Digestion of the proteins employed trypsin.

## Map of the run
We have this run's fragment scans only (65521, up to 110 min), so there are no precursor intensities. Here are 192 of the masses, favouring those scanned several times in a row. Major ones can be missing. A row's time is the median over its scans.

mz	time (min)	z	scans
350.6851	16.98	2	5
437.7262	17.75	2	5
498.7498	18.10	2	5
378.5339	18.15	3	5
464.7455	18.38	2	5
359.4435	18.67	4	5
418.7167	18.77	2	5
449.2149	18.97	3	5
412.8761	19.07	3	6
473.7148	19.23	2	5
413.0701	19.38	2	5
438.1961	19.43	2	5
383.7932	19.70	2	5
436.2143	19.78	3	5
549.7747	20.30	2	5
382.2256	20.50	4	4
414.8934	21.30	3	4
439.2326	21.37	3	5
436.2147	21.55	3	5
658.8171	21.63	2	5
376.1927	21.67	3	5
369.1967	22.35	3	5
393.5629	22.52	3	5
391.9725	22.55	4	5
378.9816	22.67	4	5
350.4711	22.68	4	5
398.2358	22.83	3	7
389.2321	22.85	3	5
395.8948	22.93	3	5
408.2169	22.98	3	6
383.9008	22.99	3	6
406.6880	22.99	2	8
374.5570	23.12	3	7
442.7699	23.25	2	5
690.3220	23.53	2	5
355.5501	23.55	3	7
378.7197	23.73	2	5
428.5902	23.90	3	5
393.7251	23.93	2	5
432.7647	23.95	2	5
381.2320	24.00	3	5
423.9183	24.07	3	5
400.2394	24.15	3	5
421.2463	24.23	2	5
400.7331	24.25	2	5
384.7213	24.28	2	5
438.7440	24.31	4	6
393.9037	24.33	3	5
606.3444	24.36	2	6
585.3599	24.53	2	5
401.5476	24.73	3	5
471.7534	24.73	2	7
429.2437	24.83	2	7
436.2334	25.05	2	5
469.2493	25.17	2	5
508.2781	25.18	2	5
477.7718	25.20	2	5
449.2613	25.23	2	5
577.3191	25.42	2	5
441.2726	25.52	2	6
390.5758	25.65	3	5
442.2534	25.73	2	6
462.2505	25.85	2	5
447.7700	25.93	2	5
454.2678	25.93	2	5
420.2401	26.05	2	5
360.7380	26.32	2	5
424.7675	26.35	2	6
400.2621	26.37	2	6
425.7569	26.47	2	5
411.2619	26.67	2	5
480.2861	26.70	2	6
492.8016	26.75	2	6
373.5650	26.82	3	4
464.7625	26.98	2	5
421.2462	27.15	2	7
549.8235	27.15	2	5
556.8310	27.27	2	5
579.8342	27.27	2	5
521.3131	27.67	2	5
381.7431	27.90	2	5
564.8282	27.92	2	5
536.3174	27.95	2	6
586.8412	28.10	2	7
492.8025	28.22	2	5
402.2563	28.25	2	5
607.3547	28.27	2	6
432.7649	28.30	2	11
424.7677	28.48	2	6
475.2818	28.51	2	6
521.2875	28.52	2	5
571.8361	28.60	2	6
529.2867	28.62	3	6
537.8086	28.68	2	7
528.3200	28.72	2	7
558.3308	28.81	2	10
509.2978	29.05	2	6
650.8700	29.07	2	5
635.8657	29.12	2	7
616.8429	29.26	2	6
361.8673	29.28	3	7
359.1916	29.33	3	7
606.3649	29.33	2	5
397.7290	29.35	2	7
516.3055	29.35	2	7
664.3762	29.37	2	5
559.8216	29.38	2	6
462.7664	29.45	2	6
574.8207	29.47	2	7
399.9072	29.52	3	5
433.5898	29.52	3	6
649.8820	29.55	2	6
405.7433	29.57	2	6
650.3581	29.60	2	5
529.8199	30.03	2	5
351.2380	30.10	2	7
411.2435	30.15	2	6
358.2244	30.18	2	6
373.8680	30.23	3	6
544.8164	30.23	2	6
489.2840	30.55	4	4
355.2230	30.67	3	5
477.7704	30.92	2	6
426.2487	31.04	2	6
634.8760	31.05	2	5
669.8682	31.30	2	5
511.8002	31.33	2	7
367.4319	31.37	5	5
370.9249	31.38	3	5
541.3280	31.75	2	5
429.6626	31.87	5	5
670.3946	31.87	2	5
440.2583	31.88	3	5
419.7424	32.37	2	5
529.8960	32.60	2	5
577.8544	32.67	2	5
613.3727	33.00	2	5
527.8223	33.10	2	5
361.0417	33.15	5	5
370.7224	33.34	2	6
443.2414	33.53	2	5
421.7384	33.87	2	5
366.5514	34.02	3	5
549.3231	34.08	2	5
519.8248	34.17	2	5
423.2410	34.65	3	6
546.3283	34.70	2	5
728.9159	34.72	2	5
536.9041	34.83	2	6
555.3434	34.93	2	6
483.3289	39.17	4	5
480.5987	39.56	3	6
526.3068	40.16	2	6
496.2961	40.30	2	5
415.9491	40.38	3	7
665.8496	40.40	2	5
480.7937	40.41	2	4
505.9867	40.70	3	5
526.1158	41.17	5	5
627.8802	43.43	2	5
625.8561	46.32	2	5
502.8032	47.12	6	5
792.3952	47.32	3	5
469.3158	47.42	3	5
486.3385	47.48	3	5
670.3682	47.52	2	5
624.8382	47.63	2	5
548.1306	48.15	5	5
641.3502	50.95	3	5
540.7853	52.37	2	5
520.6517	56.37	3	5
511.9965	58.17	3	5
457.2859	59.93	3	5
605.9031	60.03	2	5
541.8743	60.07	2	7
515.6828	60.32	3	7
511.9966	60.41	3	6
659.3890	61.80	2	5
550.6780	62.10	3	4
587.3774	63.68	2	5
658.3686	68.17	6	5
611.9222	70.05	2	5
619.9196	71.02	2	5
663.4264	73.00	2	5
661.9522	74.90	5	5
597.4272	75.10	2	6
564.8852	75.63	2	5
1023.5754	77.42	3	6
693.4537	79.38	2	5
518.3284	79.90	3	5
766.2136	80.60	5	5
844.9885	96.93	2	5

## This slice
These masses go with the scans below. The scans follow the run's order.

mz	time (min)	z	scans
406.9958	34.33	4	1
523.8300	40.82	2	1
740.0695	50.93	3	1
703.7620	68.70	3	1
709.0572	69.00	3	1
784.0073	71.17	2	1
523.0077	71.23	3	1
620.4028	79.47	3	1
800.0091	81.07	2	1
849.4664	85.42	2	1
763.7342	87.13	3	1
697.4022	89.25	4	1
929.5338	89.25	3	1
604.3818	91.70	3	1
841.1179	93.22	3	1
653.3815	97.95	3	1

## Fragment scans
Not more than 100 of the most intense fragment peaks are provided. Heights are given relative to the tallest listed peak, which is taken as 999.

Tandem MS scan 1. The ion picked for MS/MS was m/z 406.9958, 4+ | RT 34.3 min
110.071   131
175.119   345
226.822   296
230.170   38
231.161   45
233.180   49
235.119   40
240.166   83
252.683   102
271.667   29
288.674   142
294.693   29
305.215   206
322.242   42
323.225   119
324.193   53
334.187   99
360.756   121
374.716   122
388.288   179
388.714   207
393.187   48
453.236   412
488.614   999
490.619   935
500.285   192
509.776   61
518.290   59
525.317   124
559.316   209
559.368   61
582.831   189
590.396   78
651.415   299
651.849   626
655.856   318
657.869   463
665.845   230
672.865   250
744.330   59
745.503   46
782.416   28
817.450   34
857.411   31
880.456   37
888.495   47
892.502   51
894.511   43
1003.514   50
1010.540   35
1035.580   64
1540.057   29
What each peak is: 175.12: y1 | 360.76: y3^2 | 525.32: y6^2 | 582.83: y7^2 | 231.16: b1^2 | 288.67: b2^2 | 324.19: b3^2 | 388.71: b4^2 | 453.24: b5^2 | 509.78: b6^2 | 590.40: y2-NH3 | 559.32: b2-NH3 | 305.22: intact tag
Proposed sequence: [TMTpro]-RDAEELK[TMTpro]R (confidence 99%)

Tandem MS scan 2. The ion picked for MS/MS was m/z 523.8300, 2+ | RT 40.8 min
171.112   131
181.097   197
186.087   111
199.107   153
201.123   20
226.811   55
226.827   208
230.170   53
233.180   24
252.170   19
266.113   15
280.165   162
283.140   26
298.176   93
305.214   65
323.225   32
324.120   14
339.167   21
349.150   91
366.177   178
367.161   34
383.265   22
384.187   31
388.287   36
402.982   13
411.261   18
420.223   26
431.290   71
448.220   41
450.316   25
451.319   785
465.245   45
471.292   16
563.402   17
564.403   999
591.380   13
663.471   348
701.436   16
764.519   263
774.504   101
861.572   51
What each peak is: 451.32: y1 | 564.40: y2 | 663.47: y3 | 764.52: y4 | 861.57: y5 | 431.29: y5^2 | 186.09: b2 | 283.14: b3 | 384.19: b4 | 266.11: b3-NH3 | 366.18: b4-H2O | 367.16: b4-NH3 | 465.25: b5-H2O | 171.11: internal PT-CO | 181.10: internal PT-H2O | 199.11: internal PT | 201.12: internal TV | 280.17: internal PTV-H2O | 298.18: internal PTV | 411.26: internal PTVI | 305.21: intact tag
Proposed sequence: ANPTVIK[TMTpro] (confidence 98%)

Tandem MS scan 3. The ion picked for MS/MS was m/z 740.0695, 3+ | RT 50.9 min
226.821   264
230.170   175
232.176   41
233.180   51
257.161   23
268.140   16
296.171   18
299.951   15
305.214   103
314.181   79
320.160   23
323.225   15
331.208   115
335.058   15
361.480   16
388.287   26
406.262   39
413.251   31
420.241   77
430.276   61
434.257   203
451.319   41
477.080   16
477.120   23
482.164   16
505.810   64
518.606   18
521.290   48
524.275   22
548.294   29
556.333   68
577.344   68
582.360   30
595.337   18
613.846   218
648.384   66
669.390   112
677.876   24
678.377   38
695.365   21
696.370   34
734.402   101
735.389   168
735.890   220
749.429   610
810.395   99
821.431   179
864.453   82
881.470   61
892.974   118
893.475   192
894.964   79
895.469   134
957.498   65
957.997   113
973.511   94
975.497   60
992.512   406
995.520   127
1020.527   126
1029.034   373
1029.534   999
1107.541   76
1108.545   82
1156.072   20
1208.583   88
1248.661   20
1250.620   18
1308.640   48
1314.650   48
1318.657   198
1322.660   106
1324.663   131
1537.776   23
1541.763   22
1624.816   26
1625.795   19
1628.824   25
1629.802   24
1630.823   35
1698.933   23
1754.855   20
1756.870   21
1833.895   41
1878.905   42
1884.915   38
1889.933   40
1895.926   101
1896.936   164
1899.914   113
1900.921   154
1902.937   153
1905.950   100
What each peak is: 331.21: y3 | 430.28: y4 | 577.34: y5 | 648.38: y6 | 749.43: y7 | 864.45: y8 | 992.51: y9 | 1107.54: y10 | 1208.58: y11 | 892.97: y14^2 | 434.26: b1 | 521.29: b2 | 505.81: b4^2 | 556.33: b5^2 | 613.85: b6^2 | 677.88: b7^2 | 735.39: b8^2 | 821.43: b10^2 | 894.96: b11^2 | 257.16: y2-NH3 | 314.18: y3-NH3 | 413.25: y4-NH3 | 1624.82: b10-NH3 | 406.26: a1 | 320.16: internal TAF | 305.21: intact tag | 678.38: b7^2 isotope | 735.89: b8^2 isotope | 893.48: y14^2 isotope | 895.47: b11^2 isotope | 1108.55: y10 isotope
Proposed sequence: [TMTpro]-ESGK[TMTpro]TDQDTAFVGVR (confidence 99%)

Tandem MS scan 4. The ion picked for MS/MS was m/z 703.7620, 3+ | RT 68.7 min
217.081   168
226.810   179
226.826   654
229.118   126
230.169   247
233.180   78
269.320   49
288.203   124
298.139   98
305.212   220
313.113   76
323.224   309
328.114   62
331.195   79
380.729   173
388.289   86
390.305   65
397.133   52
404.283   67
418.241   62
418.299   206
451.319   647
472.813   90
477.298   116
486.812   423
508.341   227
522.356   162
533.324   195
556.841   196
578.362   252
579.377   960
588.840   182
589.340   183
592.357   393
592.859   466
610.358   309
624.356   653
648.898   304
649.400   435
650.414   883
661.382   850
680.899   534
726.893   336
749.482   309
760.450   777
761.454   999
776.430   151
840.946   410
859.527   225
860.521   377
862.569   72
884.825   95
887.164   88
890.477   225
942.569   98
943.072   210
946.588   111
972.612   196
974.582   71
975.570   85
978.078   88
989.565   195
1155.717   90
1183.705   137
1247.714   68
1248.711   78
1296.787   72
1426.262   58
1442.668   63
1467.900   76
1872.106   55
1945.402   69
What each peak is: 451.32: y1 | 522.36: y2 | 579.38: y3 | 650.41: y4 | 749.48: y5 | 862.57: y6 | 972.61: b6 | 486.81: b6^2 | 588.84: b8^2 | 1247.71: b9 | 624.36: b9^2 | 680.90: b10^2 | 1183.71: b9-CH4SO | 1296.79: b10-CH4SO | 305.21: intact tag | 589.34: b8^2 isotope | 1248.71: b9 isotope
Proposed sequence: [TMTpro]-RVLALDM[Oxidation]GALVAGAK[TMTpro] (confidence 99%)

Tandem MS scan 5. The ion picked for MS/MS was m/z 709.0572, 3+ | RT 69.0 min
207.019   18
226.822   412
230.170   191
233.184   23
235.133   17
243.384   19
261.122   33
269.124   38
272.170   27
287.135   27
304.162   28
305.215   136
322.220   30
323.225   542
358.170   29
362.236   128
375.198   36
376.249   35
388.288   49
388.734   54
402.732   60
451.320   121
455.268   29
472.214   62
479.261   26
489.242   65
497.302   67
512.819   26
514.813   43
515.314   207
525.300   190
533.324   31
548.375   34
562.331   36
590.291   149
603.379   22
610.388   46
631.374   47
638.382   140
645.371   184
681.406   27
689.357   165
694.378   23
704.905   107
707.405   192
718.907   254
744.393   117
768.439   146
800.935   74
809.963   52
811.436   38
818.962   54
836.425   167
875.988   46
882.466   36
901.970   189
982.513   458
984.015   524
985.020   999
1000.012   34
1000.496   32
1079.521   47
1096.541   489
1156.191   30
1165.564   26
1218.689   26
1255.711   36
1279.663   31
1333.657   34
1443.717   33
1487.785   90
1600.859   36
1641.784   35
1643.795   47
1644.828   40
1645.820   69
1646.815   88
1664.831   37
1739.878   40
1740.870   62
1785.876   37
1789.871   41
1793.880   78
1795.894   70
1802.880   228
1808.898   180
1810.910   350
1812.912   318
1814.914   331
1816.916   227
What each peak is: none made
Proposed sequence: unidentified

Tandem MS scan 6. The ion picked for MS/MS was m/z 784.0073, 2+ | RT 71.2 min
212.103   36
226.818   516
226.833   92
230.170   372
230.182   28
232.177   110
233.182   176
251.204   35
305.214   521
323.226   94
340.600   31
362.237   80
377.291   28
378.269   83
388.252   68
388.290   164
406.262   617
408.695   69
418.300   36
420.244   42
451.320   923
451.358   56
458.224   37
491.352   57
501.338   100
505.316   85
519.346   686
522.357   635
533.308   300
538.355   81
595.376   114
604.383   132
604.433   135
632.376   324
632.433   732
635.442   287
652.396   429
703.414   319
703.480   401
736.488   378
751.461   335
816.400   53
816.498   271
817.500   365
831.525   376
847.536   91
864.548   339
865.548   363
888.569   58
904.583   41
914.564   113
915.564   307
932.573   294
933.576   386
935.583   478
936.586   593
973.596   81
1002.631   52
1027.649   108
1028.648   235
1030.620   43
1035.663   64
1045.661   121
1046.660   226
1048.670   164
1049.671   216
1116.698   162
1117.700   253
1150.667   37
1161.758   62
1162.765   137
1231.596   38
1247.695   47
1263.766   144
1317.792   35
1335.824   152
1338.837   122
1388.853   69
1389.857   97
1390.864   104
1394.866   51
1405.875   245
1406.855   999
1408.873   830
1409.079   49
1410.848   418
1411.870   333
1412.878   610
What each peak is: 451.32: y1 | 522.36: y2 | 635.44: y3 | 736.49: y4 | 864.55: y5 | 935.58: y6 | 1048.67: y7 | 1161.76: y8 | 406.26: b1 | 519.35: b2 | 632.43: b3 | 831.53: b5 | 932.57: b6 | 1045.66: b7 | 1116.70: b8 | 501.34: b2-H2O | 914.56: b6-H2O | 1027.65: b7-H2O | 378.27: a1 | 491.35: a2 | 604.43: a3 | 904.58: a6 | 305.21: intact tag | 865.55: y5 isotope
Proposed sequence: [TMTpro]-TLLAQTIAK[TMTpro] (confidence 99%)

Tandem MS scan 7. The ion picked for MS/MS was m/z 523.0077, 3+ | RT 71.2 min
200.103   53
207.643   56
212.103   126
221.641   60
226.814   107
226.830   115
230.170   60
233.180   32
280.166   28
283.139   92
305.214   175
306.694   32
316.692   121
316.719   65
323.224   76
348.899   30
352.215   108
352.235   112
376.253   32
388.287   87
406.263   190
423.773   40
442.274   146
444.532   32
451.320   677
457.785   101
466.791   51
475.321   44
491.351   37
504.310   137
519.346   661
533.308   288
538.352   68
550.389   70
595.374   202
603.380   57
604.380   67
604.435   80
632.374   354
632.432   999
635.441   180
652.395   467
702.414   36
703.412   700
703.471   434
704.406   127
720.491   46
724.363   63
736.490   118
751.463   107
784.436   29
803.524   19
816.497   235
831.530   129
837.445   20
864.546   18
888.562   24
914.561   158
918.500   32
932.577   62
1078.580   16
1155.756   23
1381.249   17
Same neutral mass as scan 6, at another charge and at about the same time. Recurring here: that scan's b2, b3, b5, b6, y1, y3, y4 and y5.
What each peak is: 451.32: y1 | 635.44: y3 | 736.49: y4 | 864.55: y5 | 406.26: b1 | 519.35: b2 | 632.43: b3 | 703.47: b4 | 831.53: b5 | 932.58: b6 | 423.77: y5-H2O^2 | 914.56: b6-H2O | 491.35: a2 | 604.44: a3 | 200.10: internal AQ | 305.21: intact tag
Proposed sequence: [TMTpro]-TLLAQTIAK[TMTpro] (confidence 99%)

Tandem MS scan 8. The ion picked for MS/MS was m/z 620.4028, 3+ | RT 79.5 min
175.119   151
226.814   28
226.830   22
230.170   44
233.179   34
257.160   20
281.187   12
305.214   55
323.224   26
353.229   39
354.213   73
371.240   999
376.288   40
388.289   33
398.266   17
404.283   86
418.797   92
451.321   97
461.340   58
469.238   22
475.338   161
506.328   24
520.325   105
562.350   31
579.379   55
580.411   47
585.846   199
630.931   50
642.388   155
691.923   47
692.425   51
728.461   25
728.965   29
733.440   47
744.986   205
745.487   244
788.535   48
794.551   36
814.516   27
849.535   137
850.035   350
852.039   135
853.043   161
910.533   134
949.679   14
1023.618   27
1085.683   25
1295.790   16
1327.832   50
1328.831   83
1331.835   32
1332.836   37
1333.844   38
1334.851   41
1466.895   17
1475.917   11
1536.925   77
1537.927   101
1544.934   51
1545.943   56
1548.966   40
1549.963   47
What each peak is: 175.12: y1 | 371.24: y3 | 910.53: y8 | 1023.62: y9 | 728.46: y10^2 | 404.28: b1 | 418.80: b2^2 | 949.68: b3 | 475.34: b3^2 | 580.41: b5^2 | 630.93: b6^2 | 744.99: b8^2 | 257.16: y2-NH3 | 353.23: y3-H2O | 354.21: y3-NH3 | 469.24: y4-NH3 | 376.29: a1 | 305.21: intact tag | 728.97: y10^2 isotope | 745.49: b8^2 isotope
Proposed sequence: [TMTpro]-VK[TMTpro]LPLTLDPVR (confidence 99%)

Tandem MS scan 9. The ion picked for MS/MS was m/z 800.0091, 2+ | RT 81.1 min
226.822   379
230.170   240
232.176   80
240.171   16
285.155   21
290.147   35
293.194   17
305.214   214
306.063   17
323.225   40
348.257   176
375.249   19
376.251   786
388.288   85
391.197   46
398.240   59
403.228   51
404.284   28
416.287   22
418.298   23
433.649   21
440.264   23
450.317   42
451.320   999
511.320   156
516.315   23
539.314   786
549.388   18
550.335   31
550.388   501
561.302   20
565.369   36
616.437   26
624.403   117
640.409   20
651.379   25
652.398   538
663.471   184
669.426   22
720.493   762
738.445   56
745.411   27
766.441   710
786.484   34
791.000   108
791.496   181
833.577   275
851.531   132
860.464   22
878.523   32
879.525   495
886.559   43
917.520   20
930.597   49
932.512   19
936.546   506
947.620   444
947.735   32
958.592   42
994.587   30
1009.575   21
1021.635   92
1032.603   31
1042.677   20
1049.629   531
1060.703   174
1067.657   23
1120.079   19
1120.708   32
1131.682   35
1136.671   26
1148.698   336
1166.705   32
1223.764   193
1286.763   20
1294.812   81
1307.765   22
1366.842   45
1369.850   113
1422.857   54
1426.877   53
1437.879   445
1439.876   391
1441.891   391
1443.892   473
What each peak is: 451.32: y1 | 550.39: y2 | 663.47: y3 | 720.49: y4 | 833.58: y5 | 947.62: y6 | 1060.70: y7 | 1223.76: y8 | 376.25: b1 | 539.31: b2 | 652.40: b3 | 766.44: b4 | 879.53: b5 | 936.55: b6 | 1049.63: b7 | 1148.70: b8 | 930.60: y6-NH3 | 1032.60: b7-NH3 | 1131.68: b8-NH3 | 348.26: a1 | 511.32: a2 | 624.40: a3 | 738.45: a4 | 851.53: a5 | 1021.64: a7 | 1120.71: a8 | 791.00: prec-H2O^2 | 791.50: prec-NH3^2 | 285.16: internal NLG | 391.20: internal YIN | 398.24: internal INLG | 305.21: intact tag
Proposed sequence: [TMTpro]-AYINLGLVK[TMTpro] (confidence 99%)

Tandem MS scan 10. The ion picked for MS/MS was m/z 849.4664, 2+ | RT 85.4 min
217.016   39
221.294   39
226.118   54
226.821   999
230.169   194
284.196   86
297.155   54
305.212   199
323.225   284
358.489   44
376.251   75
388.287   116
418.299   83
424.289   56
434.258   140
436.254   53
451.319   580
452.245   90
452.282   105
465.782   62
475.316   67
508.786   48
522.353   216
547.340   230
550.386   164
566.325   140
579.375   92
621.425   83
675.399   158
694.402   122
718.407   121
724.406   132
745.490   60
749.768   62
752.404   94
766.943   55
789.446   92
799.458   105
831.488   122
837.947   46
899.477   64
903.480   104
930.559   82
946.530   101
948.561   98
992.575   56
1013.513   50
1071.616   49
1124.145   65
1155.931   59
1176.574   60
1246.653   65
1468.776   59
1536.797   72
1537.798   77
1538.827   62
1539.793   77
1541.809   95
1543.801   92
What each peak is: 451.32: y1 | 522.35: y2 | 799.46: y4 | 946.53: y5 | 1246.65: y7 | 452.28: b1 | 566.33: b2 | 752.40: b3 | 899.48: b4 | 1013.51: b5 | 1176.57: b6 | 424.29: a1 | 724.41: a3 | 305.21: intact tag
Proposed sequence: [TMTpro]-FNWFNYAK[TMTpro] (confidence 99%)

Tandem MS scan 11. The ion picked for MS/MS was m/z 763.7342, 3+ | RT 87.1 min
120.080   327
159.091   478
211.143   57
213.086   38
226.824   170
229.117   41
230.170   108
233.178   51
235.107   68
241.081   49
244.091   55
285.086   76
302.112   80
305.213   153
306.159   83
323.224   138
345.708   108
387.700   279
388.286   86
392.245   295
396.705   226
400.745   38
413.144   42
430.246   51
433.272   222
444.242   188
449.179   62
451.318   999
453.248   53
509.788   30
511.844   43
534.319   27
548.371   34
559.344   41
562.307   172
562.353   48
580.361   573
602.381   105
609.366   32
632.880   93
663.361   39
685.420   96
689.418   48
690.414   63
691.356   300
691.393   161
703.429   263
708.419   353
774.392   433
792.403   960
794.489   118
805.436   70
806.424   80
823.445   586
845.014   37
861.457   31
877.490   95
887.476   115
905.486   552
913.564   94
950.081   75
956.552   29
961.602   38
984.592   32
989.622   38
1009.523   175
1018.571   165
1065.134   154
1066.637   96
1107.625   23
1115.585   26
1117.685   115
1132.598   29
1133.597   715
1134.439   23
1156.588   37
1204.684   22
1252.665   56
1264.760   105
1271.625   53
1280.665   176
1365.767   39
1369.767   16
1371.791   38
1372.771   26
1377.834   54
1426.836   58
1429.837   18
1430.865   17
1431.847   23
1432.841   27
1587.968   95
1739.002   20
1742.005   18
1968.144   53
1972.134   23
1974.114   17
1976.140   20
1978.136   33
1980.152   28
What each peak is: 451.32: y1 | 580.36: y2 | 708.42: y3 | 823.45: y4 | 1009.52: y5 | 1156.59: y6 | 1271.63: y7 | 433.27: b1 | 691.36: b3 | 792.40: b4 | 905.49: b5 | 1018.57: b6 | 1133.60: b7 | 1280.67: b8 | 562.35: y2-H2O | 690.41: y3-H2O | 691.39: y3-NH3 | 345.71: y3-H2O^2 | 805.44: y4-H2O | 806.42: y4-NH3 | 774.39: b4-H2O | 887.48: b5-H2O | 1115.59: b7-H2O | 534.32: a2 | 663.36: a3 | 877.49: a5 | 1252.67: a8 | 229.12: internal LD | 244.09: internal DQ | 302.11: internal WD | 449.18: internal DFW | 120.08: Imm-F | 159.09: Imm-W | 305.21: intact tag
Proposed sequence: [TMTpro]-QEETILDFWDQEK[TMTpro] (confidence 99%)

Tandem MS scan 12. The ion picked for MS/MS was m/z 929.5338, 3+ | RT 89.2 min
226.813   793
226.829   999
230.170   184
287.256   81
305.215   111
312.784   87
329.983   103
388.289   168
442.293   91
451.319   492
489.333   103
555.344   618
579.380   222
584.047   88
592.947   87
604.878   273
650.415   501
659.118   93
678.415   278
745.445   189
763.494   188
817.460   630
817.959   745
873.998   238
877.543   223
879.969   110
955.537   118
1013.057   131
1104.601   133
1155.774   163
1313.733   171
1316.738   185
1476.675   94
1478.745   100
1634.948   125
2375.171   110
What each peak is: 451.32: y1 | 579.38: y2 | 650.42: y3 | 763.49: y4 | 877.54: y5 | 555.34: b5^2 | 604.88: b6^2 | 678.42: b7^2 | 817.46: b9^2 | 874.00: b10^2 | 955.54: b11^2 | 1104.60: b14^2 | 305.22: intact tag | 817.96: b9^2 isotope
Proposed sequence: [TMTpro]-SGK[TMTpro]LDVFYDLYNLAQK[TMTpro] (confidence 99%)

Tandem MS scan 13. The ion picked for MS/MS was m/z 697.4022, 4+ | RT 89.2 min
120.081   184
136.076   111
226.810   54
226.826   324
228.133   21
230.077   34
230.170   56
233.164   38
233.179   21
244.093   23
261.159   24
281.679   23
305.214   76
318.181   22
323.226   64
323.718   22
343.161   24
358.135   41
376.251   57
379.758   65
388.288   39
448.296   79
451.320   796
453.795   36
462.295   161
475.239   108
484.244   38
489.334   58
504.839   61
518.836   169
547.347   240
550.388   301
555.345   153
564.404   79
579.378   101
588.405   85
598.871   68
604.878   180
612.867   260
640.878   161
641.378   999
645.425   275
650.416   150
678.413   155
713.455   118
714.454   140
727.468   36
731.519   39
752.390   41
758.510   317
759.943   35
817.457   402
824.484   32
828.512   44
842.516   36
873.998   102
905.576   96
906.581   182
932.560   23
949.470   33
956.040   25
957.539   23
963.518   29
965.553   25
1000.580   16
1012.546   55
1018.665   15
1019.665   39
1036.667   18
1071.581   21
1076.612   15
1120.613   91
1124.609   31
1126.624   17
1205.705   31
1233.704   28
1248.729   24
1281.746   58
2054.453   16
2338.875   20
Same neutral mass as scan 12, at another charge and at about the same time. The peaks in common include that scan's b5^2, b6^2, b7^2, b9^2, b10^2, y1, y2 and y3.
What each peak is: 451.32: y1 | 579.38: y2 | 650.42: y3 | 555.35: b5^2 | 604.88: b6^2 | 678.41: b7^2 | 759.94: b8^2 | 817.46: b9^2 | 874.00: b10^2 | 1012.55: b12^2 | 281.68: y2-NH3^2 | 120.08: Imm-F | 136.08: Imm-Y | 305.21: intact tag
Proposed sequence: [TMTpro]-SGK[TMTpro]LDVFYDLYNLAQK[TMTpro] (confidence 99%)
Another precursor seems to contribute: [TMTpro]-ALVGIFLNDQYVK[TMTpro], charge 3, m/z 696.75; its peaks: 489.33: b2 | 550.39: y2 | 588.41: b3 | 645.43: b4 | 713.46: y3 | 758.51: b5 | 905.58: b6 | 1018.67: b7

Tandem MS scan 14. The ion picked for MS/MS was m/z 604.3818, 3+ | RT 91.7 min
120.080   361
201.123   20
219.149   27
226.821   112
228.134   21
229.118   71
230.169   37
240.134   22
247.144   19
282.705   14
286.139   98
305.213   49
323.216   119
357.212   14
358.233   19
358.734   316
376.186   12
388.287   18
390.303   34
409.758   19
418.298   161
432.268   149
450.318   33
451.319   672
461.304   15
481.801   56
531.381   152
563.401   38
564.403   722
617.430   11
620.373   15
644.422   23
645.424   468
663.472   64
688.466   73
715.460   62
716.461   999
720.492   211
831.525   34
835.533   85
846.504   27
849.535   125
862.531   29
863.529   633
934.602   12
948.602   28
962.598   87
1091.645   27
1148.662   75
What each peak is: 451.32: y1 | 564.40: y2 | 282.71: y2^2 | 663.47: y3 | 720.49: y4 | 849.54: y5 | 948.60: y6 | 418.30: b1 | 531.38: b2 | 645.42: b3 | 716.46: b4 | 863.53: b5 | 962.60: b6 | 1091.65: b7 | 1148.66: b8 | 831.53: y5-H2O | 846.50: b5-NH3 | 390.30: a1 | 617.43: a3 | 688.47: a4 | 835.53: a5 | 934.60: a6 | 201.12: internal VE-CO | 219.15: internal FV-CO | 228.13: internal IN | 229.12: internal VE | 247.14: internal FV | 286.14: internal VEG | 376.19: internal FVE | 120.08: Imm-F | 305.21: intact tag
Proposed sequence: [TMTpro]-LINAFVEGVIK[TMTpro] (confidence 99%)

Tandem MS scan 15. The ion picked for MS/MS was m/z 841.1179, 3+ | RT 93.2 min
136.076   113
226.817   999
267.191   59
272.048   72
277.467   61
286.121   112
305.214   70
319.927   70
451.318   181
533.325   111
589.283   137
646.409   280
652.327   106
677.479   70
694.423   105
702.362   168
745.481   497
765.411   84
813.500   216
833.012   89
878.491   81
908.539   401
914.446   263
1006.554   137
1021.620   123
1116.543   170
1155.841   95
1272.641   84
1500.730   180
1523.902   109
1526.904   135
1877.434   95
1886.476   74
What each peak is: 589.28: y5 | 702.36: y6 | 914.45: y8 | 1116.54: y10 | 1272.64: y12 | 1500.73: y14 | 533.33: b2 | 646.41: b3 | 745.48: b4 | 908.54: b5 | 1021.62: b6 | 286.12: internal PMG | 136.08: Imm-Y | 305.21: intact tag
Proposed sequence: [TMTpro]-LDLVYLPMGVTTPDIWGGNR (confidence 99%)

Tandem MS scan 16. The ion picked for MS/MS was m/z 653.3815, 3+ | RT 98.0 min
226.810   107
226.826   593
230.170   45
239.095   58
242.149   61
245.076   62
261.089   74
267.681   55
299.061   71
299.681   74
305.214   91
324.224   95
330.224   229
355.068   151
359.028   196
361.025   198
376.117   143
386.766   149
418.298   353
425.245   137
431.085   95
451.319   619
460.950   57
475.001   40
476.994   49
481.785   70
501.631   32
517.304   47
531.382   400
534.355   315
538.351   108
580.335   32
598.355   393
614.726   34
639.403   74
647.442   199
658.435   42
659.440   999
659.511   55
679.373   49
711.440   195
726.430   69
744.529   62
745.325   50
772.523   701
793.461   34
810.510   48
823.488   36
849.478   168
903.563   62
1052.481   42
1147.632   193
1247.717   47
What each peak is: 451.32: y1 | 598.36: y2 | 299.68: y2^2 | 711.44: y3 | 810.51: y4 | 418.30: b1 | 531.38: b2 | 659.44: b3 | 772.52: b4 | 903.56: b5 | 1147.63: b7 | 534.36: y2-CH4SO | 267.68: y2-CH4SO^2 | 647.44: y3-CH4SO | 744.53: a4 | 242.15: internal IQ | 245.08: internal ED | 261.09: internal ME | 376.12: internal MED | 305.21: intact tag
Proposed sequence: [TMTpro]-LIQIMEDVLM[Oxidation]K[TMTpro] at M+1 (confidence 99%)

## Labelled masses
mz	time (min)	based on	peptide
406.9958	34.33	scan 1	[TMTpro]-RDAEELK[TMTpro]R
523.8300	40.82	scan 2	ANPTVIK[TMTpro]
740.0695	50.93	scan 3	[TMTpro]-ESGK[TMTpro]TDQDTAFVGVR
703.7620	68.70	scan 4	[TMTpro]-RVLALDM[Oxidation]GALVAGAK[TMTpro]
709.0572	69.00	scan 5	not assigned
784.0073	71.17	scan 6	[TMTpro]-TLLAQTIAK[TMTpro]
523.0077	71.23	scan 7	[TMTpro]-TLLAQTIAK[TMTpro]
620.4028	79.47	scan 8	[TMTpro]-VK[TMTpro]LPLTLDPVR
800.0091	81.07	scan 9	[TMTpro]-AYINLGLVK[TMTpro]
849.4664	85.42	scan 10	[TMTpro]-FNWFNYAK[TMTpro]
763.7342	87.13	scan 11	[TMTpro]-QEETILDFWDQEK[TMTpro]
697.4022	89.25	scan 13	[TMTpro]-SGK[TMTpro]LDVFYDLYNLAQK[TMTpro]
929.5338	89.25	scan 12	[TMTpro]-SGK[TMTpro]LDVFYDLYNLAQK[TMTpro]
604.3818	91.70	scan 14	[TMTpro]-LINAFVEGVIK[TMTpro]
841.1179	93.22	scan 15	[TMTpro]-LDLVYLPMGVTTPDIWGGNR
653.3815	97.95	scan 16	[TMTpro]-LIQIMEDVLM[Oxidation]K[TMTpro] at M+1